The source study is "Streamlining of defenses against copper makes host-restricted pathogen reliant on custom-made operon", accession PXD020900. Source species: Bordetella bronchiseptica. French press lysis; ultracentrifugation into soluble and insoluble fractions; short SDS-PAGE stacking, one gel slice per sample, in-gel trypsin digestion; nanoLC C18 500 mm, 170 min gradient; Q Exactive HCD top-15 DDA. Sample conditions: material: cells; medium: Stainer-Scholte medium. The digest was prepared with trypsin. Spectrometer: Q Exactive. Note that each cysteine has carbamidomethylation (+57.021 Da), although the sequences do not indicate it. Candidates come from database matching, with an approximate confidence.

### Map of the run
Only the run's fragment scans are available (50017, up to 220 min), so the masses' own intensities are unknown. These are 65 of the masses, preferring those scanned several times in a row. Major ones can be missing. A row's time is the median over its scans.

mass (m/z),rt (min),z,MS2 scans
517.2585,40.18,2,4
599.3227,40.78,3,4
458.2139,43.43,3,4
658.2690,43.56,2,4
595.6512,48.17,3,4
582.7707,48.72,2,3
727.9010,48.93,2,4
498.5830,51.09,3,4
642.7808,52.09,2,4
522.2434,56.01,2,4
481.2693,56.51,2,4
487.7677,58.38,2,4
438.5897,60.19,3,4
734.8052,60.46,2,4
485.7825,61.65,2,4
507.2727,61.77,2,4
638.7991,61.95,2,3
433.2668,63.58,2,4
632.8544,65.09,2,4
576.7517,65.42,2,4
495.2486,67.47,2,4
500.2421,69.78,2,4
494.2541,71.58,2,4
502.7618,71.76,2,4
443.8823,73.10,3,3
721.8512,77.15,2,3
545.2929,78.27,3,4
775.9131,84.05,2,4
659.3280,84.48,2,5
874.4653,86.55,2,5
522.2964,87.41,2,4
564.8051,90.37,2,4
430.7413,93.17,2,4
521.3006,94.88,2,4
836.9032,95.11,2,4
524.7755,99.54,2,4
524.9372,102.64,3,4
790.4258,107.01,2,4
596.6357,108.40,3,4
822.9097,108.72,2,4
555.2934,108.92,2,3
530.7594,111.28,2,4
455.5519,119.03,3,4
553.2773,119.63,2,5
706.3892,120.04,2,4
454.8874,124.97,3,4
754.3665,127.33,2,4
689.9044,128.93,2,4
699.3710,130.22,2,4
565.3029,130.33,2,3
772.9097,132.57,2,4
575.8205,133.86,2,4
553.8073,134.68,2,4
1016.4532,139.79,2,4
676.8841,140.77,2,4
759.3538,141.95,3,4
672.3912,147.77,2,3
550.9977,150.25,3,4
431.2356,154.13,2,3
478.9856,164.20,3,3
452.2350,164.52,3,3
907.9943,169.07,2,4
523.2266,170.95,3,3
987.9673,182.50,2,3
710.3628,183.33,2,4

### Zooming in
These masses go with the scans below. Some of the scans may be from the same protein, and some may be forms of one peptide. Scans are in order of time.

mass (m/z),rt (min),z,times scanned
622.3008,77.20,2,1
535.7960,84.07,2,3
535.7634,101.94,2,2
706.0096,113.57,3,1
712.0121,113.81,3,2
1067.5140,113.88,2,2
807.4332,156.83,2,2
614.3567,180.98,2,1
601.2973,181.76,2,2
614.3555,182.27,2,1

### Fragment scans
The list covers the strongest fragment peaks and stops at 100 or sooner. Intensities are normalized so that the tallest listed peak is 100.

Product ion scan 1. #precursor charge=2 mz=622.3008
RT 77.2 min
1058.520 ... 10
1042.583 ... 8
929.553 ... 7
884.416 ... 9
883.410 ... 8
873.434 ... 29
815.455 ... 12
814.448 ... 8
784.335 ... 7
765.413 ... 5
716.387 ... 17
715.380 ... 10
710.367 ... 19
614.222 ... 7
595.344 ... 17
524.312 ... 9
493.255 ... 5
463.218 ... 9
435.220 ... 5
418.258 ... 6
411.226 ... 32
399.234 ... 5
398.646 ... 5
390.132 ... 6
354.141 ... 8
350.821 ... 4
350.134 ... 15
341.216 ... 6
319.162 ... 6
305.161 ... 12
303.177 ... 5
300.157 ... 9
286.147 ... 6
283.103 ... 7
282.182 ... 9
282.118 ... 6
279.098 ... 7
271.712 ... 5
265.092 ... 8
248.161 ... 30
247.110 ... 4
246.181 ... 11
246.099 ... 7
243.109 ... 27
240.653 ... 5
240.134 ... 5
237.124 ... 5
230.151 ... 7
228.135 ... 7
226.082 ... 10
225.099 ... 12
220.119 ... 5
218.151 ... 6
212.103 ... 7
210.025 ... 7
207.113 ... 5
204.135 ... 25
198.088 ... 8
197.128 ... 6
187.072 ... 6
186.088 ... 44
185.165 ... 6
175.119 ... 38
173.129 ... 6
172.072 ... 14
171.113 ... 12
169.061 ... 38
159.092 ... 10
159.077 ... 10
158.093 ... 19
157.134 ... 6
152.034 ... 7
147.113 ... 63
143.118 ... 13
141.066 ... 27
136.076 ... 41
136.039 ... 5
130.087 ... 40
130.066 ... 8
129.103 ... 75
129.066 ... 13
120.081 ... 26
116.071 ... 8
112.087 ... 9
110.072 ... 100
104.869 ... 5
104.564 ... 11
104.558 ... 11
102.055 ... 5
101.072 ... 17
Proposed sequence: ANGQYDAIYTK
Assignment confidence: 99%
Fragment ions: Q immonium = 101.07, y1-H2O = 129.10, y1-NH3 = 130.09, Y immonium = 136.08, y1 = 147.11, a2 = 158.09, b2-NH3 = 169.06, b2 = 186.09, b3-H2O = 225.10, b3-NH3 = 226.08, y2-H2O = 230.15, b3 = 243.11, y2 = 248.16, internal DAI = 300.16, internal YDA = 350.13, b4-NH3 = 354.14, y3 = 411.23, internal YDAI = 463.22, y4 = 524.31, y5 = 595.34, y6 = 710.37, y7 = 873.43, y9 = 1058.52

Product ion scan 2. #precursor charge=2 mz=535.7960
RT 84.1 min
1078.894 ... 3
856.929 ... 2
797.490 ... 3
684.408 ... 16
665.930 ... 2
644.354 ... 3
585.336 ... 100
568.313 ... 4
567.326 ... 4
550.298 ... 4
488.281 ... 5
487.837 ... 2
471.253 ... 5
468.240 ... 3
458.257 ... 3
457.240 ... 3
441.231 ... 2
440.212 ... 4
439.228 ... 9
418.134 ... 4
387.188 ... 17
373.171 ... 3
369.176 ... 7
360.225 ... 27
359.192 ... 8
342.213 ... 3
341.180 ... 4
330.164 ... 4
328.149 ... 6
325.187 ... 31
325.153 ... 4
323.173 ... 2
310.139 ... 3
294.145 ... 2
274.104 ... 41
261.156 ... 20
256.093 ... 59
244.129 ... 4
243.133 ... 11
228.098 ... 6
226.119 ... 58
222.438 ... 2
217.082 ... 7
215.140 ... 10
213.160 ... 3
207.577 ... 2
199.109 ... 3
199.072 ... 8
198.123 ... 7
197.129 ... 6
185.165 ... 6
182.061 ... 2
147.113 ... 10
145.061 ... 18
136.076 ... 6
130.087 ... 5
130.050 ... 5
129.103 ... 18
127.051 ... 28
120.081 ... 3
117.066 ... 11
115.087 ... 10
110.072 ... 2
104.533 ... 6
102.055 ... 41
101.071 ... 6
Proposed sequence: GSELVPQVNK
Assignment confidence: 99%
Fragment ions: Q immonium = 101.07, E immonium = 102.06, a2 = 117.07, b2-H2O = 127.05, y1-H2O = 129.10, y1-NH3 = 130.09, b2 = 145.06, y1 = 147.11, internal LV-CO = 185.17, internal VP = 197.13, internal PQ-CO = 198.12, internal SE-H2O = 199.07, internal LV = 213.16, internal EL-CO = 215.14, internal SE = 217.08, internal PQ = 226.12, internal EL = 243.13, y2-NH3 = 244.13, b3-H2O = 256.09, y2 = 261.16, b3 = 274.10, internal VPQ = 325.19, internal SEL = 330.16, y3-H2O = 342.21, a4 = 359.19, y3 = 360.23, b4-H2O = 369.18, b4 = 387.19, internal PQVN = 439.23, y4-NH3 = 471.25, y4 = 488.28, y5-NH3 = 568.31, y5 = 585.34, y6 = 684.41, y7 = 797.49

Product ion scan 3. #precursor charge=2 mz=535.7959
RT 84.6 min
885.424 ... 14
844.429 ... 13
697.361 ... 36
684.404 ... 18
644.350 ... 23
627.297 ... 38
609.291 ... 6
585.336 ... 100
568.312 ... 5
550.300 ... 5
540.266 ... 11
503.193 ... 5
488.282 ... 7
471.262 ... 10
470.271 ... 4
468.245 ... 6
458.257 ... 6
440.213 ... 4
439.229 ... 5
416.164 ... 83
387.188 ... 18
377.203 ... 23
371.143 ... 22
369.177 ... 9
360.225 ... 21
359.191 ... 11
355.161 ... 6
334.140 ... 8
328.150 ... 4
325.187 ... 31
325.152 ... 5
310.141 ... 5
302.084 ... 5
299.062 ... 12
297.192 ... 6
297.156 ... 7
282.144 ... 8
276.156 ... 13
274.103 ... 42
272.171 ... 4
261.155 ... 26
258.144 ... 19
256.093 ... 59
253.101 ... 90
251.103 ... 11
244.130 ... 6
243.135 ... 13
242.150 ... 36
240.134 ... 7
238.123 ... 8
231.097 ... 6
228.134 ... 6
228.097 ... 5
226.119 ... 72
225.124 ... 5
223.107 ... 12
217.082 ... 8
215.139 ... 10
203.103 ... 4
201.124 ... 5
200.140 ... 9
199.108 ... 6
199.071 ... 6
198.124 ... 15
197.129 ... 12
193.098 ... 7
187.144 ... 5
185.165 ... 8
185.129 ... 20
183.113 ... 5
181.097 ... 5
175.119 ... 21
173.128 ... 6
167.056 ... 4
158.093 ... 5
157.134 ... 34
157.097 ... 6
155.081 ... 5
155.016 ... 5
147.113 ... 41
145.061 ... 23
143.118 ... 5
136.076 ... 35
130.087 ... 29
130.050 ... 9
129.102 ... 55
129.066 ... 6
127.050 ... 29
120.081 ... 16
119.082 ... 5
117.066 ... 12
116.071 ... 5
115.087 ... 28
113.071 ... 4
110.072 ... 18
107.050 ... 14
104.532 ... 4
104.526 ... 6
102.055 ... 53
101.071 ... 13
Same precursor as scan 2. Recurring here: that scan's b3, b4, y1, y2, y3, y4, y5 and y6.
Proposed sequence: GSELVPQVNK
Assignment confidence: 99%
Fragment ions: Q immonium = 101.07, E immonium = 102.06, a2 = 117.07, b2-H2O = 127.05, y1-H2O = 129.10, y1-NH3 = 130.09, b2 = 145.06, y1 = 147.11, y2-NH3 = 244.13, b3-H2O = 256.09, y2 = 261.16, b3 = 274.10, internal VPQ = 325.19, a4 = 359.19, y3 = 360.23, b4-H2O = 369.18, b4 = 387.19, internal PQVN = 439.23, b5-H2O = 468.25, y4-H2O = 470.27, y4 = 488.28, y5-NH3 = 568.31, y5 = 585.34, y6 = 684.40

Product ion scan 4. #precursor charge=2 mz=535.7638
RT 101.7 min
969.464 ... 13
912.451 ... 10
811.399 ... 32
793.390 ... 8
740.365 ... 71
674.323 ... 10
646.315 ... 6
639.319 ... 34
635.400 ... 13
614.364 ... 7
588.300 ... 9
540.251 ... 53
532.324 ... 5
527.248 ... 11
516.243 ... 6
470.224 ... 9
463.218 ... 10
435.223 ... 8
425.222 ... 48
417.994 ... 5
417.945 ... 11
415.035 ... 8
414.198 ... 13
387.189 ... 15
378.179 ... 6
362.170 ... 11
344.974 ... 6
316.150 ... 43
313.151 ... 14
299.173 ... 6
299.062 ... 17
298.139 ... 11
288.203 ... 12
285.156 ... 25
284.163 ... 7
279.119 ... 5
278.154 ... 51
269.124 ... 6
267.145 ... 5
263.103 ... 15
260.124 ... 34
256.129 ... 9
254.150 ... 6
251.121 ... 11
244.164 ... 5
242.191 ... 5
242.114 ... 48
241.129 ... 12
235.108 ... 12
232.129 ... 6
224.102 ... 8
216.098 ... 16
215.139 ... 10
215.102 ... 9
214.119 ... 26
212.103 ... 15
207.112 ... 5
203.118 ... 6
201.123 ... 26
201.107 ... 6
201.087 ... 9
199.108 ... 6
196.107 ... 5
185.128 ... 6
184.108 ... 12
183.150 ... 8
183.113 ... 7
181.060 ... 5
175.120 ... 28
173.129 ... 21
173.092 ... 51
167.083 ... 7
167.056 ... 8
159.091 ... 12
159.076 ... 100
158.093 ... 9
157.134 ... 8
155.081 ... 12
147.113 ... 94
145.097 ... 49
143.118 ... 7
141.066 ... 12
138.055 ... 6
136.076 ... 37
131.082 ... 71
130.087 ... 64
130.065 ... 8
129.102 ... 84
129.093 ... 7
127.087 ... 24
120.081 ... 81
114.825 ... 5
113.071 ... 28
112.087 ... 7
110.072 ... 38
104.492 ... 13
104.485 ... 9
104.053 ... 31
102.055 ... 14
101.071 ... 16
Proposed sequence: TGTATVDFMK
Assignment confidence: 99%
Fragment ions: M immonium = 104.05, F immonium = 120.08, y1-H2O = 129.10, y1-NH3 = 130.09, a2 = 131.08, b2-H2O = 141.07, internal TA-CO = 145.10, y1 = 147.11, internal TA-H2O = 155.08, b2 = 159.08, internal TA = 173.09, internal TV-CO = 173.13, internal TV-H2O = 183.11, internal TV = 201.12, internal VD = 215.10, a3 = 232.13, internal DF-CO = 235.11, b3-H2O = 242.11, b3 = 260.12, internal DF = 263.10, y2 = 278.15, internal TVD-H2O = 298.14, b4-H2O = 313.15, internal TVD = 316.15, y6-NH3^2+ = 362.17, internal ATVD = 387.19, b5-H2O = 414.20, y3 = 425.22, internal TVDF = 463.22, precursor-NH3^2+ = 527.25, y4 = 540.25, y5 = 639.32, y6 = 740.37, y7-H2O = 793.39, y7 = 811.40, y8 = 912.45, y9 = 969.46

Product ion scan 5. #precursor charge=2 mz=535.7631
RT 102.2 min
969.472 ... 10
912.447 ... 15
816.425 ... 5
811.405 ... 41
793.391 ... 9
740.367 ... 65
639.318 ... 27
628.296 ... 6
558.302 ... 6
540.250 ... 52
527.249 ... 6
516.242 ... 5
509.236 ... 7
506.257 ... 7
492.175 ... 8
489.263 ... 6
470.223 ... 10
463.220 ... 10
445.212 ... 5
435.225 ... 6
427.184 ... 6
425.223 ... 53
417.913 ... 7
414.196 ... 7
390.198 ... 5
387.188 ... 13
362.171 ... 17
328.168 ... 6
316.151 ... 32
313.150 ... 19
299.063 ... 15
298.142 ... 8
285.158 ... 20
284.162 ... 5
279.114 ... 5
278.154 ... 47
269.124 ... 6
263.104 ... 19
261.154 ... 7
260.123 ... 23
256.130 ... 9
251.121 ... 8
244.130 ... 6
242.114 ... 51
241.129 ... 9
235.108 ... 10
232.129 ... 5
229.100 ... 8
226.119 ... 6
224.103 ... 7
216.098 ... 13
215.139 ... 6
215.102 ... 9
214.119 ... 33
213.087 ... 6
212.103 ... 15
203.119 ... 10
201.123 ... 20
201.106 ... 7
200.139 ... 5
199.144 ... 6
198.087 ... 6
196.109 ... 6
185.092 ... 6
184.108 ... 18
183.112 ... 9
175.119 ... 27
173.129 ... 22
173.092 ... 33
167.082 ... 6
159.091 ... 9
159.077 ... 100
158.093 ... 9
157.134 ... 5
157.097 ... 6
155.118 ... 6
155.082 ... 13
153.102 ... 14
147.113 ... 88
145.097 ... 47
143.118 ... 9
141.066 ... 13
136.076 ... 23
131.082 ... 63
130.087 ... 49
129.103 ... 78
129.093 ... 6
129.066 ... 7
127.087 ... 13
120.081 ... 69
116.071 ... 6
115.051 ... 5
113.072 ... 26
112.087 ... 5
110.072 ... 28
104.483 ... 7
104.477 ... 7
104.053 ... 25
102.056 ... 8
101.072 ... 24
Same precursor as scan 4. Recurring here: scan 4's y2, y3, y4, y5, y6, y7, y8 and y9.
Proposed sequence: TGTATVDFMK
Assignment confidence: 99%
Fragment ions: M immonium = 104.05, F immonium = 120.08, y1-H2O = 129.10, y1-NH3 = 130.09, a2 = 131.08, b2-H2O = 141.07, internal TA-CO = 145.10, y1 = 147.11, internal TA-H2O = 155.08, b2 = 159.08, internal TA = 173.09, internal TV-CO = 173.13, internal TV-H2O = 183.11, internal TV = 201.12, internal VD = 215.10, a3 = 232.13, internal DF-CO = 235.11, b3-H2O = 242.11, internal FM-CO = 251.12, b3 = 260.12, internal DF = 263.10, y2 = 278.15, internal FM = 279.11, internal TVD-H2O = 298.14, b4-H2O = 313.15, internal TVD = 316.15, y6-NH3^2+ = 362.17, internal ATVD = 387.19, b5-H2O = 414.20, y3 = 425.22, internal TVDF = 463.22, precursor-NH3^2+ = 527.25, y4 = 540.25, b7-H2O = 628.30, y5 = 639.32, y6 = 740.37, y7-H2O = 793.39, y7 = 811.41, y8 = 912.45, y9 = 969.47

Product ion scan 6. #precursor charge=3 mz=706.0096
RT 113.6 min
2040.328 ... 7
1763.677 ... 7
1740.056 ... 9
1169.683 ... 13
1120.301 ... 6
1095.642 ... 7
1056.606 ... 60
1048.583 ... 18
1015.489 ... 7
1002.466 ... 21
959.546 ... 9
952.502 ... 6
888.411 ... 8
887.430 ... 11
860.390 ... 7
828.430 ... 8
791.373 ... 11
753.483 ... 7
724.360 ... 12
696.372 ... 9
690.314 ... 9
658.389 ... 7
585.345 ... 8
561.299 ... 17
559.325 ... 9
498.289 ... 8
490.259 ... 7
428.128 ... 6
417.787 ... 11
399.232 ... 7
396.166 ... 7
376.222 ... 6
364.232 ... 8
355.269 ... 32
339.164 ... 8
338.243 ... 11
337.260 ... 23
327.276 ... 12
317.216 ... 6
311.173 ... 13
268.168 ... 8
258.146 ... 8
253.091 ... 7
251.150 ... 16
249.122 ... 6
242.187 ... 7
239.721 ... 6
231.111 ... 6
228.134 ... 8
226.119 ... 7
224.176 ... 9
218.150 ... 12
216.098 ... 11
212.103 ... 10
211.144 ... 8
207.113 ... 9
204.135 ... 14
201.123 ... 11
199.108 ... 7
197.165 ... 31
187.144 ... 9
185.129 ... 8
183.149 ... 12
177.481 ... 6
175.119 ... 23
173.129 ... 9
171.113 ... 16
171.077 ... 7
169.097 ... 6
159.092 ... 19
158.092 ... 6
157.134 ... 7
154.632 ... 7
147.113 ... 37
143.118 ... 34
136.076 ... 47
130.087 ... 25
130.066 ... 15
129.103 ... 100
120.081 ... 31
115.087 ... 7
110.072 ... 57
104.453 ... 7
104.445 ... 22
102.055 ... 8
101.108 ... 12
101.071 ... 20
Proposed sequence: VD[Dehydrated]AAVHDTPNVQYYANTAGK
Assignment confidence: 65%
Close rivals: VDAAVHD[Dehydrated]TPNVQYYANTAGK [15%]; other [20%]
Localization is not certain.
Fragment ions for the leading candidate: Q immonium = 101.07, K immonium = 101.11, H immonium = 110.07, y1-H2O = 129.10, y1-NH3 = 130.09, Y immonium = 136.08, y1 = 147.11, a2 = 169.10, y2 = 204.14, y3-NH3 = 258.15, a4 = 311.17, b4 = 339.16, y4 = 376.22, y5 = 490.26, y6 = 561.30, b7 = 690.31, y7 = 724.36, b8 = 791.37, y8 = 887.43, b9 = 888.41, b10 = 1002.47, y9 = 1015.49

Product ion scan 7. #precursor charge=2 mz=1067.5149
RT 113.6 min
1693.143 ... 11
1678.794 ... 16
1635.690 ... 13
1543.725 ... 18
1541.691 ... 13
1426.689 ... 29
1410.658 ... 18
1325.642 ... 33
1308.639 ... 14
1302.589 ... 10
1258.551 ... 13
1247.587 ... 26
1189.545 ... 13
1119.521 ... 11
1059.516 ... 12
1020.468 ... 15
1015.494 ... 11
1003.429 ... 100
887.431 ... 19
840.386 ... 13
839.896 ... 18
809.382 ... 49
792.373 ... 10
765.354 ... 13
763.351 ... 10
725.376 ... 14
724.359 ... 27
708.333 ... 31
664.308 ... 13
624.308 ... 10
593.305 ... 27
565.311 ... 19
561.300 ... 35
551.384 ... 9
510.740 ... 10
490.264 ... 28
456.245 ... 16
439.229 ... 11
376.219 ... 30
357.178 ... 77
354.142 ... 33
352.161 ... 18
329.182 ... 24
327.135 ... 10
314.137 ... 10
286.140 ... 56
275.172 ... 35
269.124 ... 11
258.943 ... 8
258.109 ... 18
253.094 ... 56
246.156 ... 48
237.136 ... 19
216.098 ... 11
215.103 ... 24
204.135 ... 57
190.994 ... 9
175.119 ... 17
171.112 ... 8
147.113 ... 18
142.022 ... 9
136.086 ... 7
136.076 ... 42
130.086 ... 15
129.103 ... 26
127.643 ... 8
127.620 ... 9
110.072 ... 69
Proposed sequence: VDAAVHDTPNVQYYANTAGK
Assignment confidence: 99%
Fragment ions: H immonium = 110.07, y1-H2O = 129.10, y1-NH3 = 130.09, Y immonium = 136.08, y1 = 147.11, internal AV = 171.11, y2 = 204.14, b2 = 215.10, internal NT = 216.10, internal VH = 237.14, internal HD = 253.09, internal DAA = 258.11, y3 = 275.17, b3 = 286.14, internal DTP = 314.14, internal YY = 327.14, a4 = 329.18, internal VHD = 352.16, internal HDT = 354.14, b4 = 357.18, y4 = 376.22, internal PNVQ = 439.23, b5 = 456.25, y5 = 490.26, b10^2+ = 510.74, y6 = 561.30, a6 = 565.31, b6 = 593.31, b12^2+ = 624.31, b7 = 708.33, y7 = 724.36, internal PNVQYY = 765.35, b8 = 809.38, y15^2+ = 839.90, y8 = 887.43, y9 = 1015.49, b10 = 1020.47, b12 = 1247.59, y12-NH3 = 1308.64, y12 = 1325.64, b13 = 1410.66, y13 = 1426.69, y15 = 1678.79

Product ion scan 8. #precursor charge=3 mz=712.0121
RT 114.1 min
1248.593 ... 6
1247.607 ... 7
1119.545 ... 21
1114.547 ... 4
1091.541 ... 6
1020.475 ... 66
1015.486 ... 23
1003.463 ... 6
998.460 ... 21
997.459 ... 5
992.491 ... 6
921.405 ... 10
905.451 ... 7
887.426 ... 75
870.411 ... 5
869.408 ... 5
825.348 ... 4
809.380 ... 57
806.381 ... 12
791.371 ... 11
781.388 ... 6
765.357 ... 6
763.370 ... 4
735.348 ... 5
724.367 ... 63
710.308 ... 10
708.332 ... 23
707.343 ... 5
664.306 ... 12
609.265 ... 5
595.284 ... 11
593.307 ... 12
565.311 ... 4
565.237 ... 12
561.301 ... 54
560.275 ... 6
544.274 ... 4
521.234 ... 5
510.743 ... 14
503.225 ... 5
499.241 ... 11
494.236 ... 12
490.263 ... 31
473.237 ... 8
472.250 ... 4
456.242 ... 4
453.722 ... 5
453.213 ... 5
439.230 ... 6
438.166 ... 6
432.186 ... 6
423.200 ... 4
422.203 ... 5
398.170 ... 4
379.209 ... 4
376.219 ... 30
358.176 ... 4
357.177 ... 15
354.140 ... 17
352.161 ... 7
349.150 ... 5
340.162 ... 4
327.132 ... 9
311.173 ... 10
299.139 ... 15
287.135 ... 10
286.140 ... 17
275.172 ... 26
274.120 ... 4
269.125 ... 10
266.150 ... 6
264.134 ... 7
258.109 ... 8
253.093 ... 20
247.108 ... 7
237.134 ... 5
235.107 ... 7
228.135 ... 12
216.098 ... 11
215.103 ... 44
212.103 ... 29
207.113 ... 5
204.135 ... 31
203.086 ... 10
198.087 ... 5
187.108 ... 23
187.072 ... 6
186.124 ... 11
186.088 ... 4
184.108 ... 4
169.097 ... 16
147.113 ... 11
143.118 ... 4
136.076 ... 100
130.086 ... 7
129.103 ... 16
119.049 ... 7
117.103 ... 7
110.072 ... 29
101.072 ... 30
The same neutral mass as scan 7, at another charge and at about the same time. Shared peaks include scan 7's y2, y3, y4, y5, y6, y7, y8 and y9.
Proposed sequence: VDAAVHDTPNVQYYANTAGK
Assignment confidence: 99%
Fragment ions: Q immonium = 101.07, H immonium = 110.07, y1-H2O = 129.10, y1-NH3 = 130.09, Y immonium = 136.08, y1 = 147.11, internal PN-CO = 184.11, internal AN = 186.09, y2-H2O = 186.12, internal DA = 187.07, a2 = 187.11, internal NT-H2O = 198.09, y2 = 204.14, internal YA-CO = 207.11, internal PN = 212.10, b2 = 215.10, internal NT = 216.10, internal VQ = 228.14, internal YA = 235.11, internal VH = 237.13, internal HD = 253.09, internal DAA = 258.11, internal ANT-H2O = 269.13, y3 = 275.17, b3 = 286.14, internal ANT = 287.14, internal YY-CO = 299.14, internal PNV = 311.17, internal YY = 327.13, internal YAN = 349.15, internal VHD = 352.16, internal HDT = 354.14, b4 = 357.18, internal ANTA = 358.18, y4 = 376.22, internal AAVH = 379.21, internal YYA = 398.17, internal AVHD = 423.20, internal PNVQ = 439.23, internal VHDT = 453.21, b9^2+ = 453.72, b5 = 456.24, y5-H2O = 472.25, y5-NH3 = 473.24, y5 = 490.26, y9-H2O^2+ = 499.24, b10^2+ = 510.74, y6-NH3 = 544.27, b11^2+ = 560.28, y6 = 561.30, a6 = 565.31, b6 = 593.31, y7-NH3 = 707.34, b7 = 708.33, y7 = 724.37, internal PNVQYY = 765.36, a8 = 781.39, b8-H2O = 791.37, b8 = 809.38, y8-H2O = 869.41, y8 = 887.43, y9-NH3 = 998.46, y9 = 1015.49, b10 = 1020.48, y10 = 1114.55, b11 = 1119.55, b12 = 1247.61

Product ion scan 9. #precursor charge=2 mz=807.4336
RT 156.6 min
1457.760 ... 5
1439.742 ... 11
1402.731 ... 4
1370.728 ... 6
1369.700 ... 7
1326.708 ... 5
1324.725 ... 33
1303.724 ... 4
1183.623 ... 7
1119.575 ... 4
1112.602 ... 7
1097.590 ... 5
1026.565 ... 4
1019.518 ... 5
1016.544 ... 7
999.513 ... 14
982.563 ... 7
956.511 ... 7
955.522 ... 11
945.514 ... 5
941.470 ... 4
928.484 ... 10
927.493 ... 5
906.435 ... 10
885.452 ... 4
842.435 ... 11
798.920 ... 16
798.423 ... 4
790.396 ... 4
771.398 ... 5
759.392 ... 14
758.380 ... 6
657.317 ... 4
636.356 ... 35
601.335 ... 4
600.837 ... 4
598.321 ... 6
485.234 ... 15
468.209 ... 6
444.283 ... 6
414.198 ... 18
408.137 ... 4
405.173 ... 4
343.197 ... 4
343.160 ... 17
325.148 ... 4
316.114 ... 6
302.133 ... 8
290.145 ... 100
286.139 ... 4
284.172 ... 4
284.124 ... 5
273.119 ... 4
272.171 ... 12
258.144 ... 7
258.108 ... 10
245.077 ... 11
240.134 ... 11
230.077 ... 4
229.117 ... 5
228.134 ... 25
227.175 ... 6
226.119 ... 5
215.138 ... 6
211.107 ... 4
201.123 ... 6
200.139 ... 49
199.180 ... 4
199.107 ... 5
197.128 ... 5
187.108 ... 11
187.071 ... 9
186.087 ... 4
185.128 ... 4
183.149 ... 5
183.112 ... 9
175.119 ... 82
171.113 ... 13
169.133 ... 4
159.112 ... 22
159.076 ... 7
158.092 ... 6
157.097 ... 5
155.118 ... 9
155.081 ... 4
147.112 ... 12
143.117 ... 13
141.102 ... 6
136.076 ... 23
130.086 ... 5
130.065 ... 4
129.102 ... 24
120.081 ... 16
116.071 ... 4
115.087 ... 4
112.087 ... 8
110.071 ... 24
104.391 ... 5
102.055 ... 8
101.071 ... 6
Proposed sequence: NIDAALAGITIRDDR
Assignment confidence: 99%
Fragment ions: R-NH3 immonium = 112.09, internal GI-CO = 143.12, y1-NH3 = 158.09, internal DA-CO = 159.08, internal GI = 171.11, y1 = 175.12, internal AL = 185.13, internal DA = 187.07, internal IT-H2O = 197.13, a2 = 200.14, internal ID-CO = 201.12, b2-NH3 = 211.11, internal IT = 215.14, b2 = 228.13, internal ID = 229.12, internal DAA = 258.11, y2-NH3 = 273.12, y2 = 290.15, b3-H2O = 325.15, b3 = 343.16, internal AGIT = 343.20, y3 = 405.17, b4 = 414.20, b5-NH3 = 468.21, b5 = 485.23, b6 = 598.32, y11^2+ = 600.84, y11^2+ isotope = 601.34, y12^2+ = 636.36, y6-NH3 = 758.38, precursor-H2O^2+ = 798.42, precursor-NH3^2+ = 798.92, y8-H2O = 927.49, y8-NH3 = 928.48, y8 = 945.51, y9-NH3 = 999.51, y9 = 1016.54, y10-NH3 = 1112.60, b13 = 1324.73, y13-NH3 = 1369.70, b14 = 1439.74

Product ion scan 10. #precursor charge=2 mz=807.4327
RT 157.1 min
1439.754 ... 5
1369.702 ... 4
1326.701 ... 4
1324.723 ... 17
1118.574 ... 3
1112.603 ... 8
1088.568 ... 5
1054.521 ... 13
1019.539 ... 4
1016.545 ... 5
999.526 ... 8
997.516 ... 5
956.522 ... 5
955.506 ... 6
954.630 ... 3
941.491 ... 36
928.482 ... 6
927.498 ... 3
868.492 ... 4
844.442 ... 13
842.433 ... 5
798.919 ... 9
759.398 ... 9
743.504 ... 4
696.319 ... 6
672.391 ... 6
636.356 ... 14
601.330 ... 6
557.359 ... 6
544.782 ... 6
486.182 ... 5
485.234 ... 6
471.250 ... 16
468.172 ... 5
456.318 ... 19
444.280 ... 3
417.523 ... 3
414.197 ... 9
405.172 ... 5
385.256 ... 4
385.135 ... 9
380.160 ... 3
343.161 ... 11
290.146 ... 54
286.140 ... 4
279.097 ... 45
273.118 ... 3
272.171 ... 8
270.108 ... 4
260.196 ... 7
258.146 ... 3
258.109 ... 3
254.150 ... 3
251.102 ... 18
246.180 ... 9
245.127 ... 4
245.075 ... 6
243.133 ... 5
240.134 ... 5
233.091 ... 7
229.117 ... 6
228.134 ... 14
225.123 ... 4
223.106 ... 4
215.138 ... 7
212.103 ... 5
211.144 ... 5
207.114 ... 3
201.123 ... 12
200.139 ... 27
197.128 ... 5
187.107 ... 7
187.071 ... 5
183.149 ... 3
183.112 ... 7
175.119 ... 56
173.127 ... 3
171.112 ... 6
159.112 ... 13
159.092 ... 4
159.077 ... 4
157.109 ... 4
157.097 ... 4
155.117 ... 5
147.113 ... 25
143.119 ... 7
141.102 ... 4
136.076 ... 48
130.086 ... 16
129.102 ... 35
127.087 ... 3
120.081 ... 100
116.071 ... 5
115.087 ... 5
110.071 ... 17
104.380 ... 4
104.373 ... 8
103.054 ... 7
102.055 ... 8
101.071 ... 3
The same precursor as scan 9. Recurring here: scan 9's b5, b13, b14, y1, y2, y3, y9 and y12^2+.
Proposed sequence: NIDAALAGITIRDDR
Assignment confidence: 99%
Fragment ions: y1-H2O = 157.11, y1 = 175.12, a2 = 200.14, b2 = 228.13, internal DAA = 258.11, y2-NH3 = 273.12, y2 = 290.15, b3 = 343.16, y3 = 405.17, b4 = 414.20, b5 = 485.23, y12^2+ = 636.36, precursor-NH3^2+ = 798.92, y8-H2O = 927.50, y8-NH3 = 928.48, y9-NH3 = 999.53, y9 = 1016.55, y10-NH3 = 1112.60, b13 = 1324.72, y13-NH3 = 1369.70, b14 = 1439.75

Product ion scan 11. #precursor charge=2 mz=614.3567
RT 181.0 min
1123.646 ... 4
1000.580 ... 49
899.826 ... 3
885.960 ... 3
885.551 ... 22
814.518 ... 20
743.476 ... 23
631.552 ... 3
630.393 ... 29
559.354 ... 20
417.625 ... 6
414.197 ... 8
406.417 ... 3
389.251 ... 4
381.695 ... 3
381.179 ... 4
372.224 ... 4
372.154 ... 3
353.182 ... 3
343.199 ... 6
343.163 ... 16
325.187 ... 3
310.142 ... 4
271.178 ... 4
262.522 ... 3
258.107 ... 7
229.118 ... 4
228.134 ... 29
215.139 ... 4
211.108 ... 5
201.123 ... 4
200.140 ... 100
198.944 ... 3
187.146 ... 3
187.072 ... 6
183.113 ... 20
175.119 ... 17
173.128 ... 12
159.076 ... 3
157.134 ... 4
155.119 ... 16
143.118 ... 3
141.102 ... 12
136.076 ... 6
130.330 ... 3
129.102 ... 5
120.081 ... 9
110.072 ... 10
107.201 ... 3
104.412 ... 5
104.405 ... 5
Compared with scan 10, this peptide measures about 386.15 Da lighter. Recurring here: that scan's b2, b3, b4 and y1. Shifted by that mass: scan 10's y9 to 630.39 (y6 here).
Proposed sequence: NIDAALAGITIR
Assignment confidence: 99%
Fragment ions: internal DA-CO = 159.08, y1 = 175.12, internal DA = 187.07, internal IT-CO = 187.15, a2 = 200.14, internal ID-CO = 201.12, b2-NH3 = 211.11, internal IT = 215.14, b2 = 228.13, internal ID = 229.12, internal DAA = 258.11, y2-NH3 = 271.18, b3 = 343.16, internal AGIT = 343.20, y3-NH3 = 372.22, y3 = 389.25, b4 = 414.20, y5 = 559.35, y6 = 630.39, y7 = 743.48, y8 = 814.52, y9 = 885.55, y10 = 1000.58

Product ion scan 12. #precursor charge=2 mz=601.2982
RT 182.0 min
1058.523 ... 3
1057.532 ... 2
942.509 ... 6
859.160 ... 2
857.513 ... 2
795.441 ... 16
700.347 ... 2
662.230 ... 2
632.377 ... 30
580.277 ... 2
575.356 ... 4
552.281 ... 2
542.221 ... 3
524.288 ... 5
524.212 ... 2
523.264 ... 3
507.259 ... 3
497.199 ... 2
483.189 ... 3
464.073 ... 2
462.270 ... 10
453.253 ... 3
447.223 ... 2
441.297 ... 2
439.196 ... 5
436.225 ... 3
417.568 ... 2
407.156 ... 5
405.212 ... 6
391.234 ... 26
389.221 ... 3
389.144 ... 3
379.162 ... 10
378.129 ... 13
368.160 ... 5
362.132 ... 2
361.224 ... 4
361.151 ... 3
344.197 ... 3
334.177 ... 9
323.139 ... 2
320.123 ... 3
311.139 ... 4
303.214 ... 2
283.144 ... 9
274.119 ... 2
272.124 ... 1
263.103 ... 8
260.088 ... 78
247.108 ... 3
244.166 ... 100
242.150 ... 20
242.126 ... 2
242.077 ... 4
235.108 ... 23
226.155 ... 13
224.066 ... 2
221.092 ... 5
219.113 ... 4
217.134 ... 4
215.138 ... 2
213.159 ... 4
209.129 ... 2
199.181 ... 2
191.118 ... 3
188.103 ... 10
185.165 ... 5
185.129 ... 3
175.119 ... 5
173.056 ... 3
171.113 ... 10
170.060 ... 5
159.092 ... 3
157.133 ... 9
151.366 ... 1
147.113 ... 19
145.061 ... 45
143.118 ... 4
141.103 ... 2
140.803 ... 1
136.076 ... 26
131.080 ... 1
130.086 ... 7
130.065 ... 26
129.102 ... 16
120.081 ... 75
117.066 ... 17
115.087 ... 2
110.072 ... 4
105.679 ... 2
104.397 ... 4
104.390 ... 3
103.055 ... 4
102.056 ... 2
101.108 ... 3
Proposed sequence: SGDFYGIAFPK
Assignment confidence: 99%
Fragment ions: K immonium = 101.11, a2 = 117.07, F immonium = 120.08, y1-H2O = 129.10, y1-NH3 = 130.09, Y immonium = 136.08, internal GI-CO = 143.12, b2 = 145.06, y1 = 147.11, internal IA-CO = 157.13, internal GI = 171.11, internal GD = 173.06, internal IA = 185.13, internal AF-CO = 191.12, internal AF = 219.11, internal YG = 221.09, y2-H2O = 226.16, internal DF-CO = 235.11, b3-H2O = 242.08, internal GIA = 242.15, y2 = 244.17, b3 = 260.09, internal DF = 263.10, internal FY-CO = 283.14, internal FY = 311.14, internal GDF = 320.12, internal YGI = 334.18, internal FYG = 368.16, a4 = 379.16, b4-H2O = 389.14, internal GIAF = 389.22, y3 = 391.23, internal YGIA = 405.21, b4 = 407.16, y4 = 462.27, internal GDFY = 483.19, y5 = 575.36, y6 = 632.38, y7 = 795.44, y8 = 942.51, y9 = 1057.53

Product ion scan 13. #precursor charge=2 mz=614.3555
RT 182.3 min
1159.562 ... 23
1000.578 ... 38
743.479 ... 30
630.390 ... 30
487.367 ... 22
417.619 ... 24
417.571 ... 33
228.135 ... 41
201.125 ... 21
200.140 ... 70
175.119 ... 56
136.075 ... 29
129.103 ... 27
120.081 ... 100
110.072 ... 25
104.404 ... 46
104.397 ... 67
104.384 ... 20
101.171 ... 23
Same precursor as scan 11. Recurring here: scan 11's b2, y1, y6, y7 and y10.
Proposed sequence: NIDAALAGITIR
Assignment confidence: 90%
Fragment ions: y1 = 175.12, a2 = 200.14, b2 = 228.14, y6 = 630.39, y7 = 743.48, y10 = 1000.58

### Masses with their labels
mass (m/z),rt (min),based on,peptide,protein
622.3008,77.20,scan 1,ANGQYDAIYTK,glnH
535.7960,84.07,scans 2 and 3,GSELVPQVNK,glnH
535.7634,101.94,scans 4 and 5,TGTATVDFMK,glnH
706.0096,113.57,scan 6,VD[Dehydrated]AAVHDTPNVQYYANTAGK (site uncertain),glnH
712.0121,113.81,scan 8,VDAAVHDTPNVQYYANTAGK,glnH
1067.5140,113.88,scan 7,VDAAVHDTPNVQYYANTAGK,glnH
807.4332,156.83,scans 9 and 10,NIDAALAGITIRDDR,glnH
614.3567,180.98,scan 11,NIDAALAGITIR,glnH
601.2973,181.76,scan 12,SGDFYGIAFPK,glnH
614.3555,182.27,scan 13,NIDAALAGITIR,glnH

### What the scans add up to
- Scans 1, 2, 3, 4, 5, 6, 7, 8, 9, 10, 11, 12 and 13: 7 peptides of Glutamine ABC transporter, substrate-binding protein (glnH, A0ABR4RJG4). These scans cover residues 87-101, 142-151, 177-196, 207-227 and 234-244 of its 250 residues.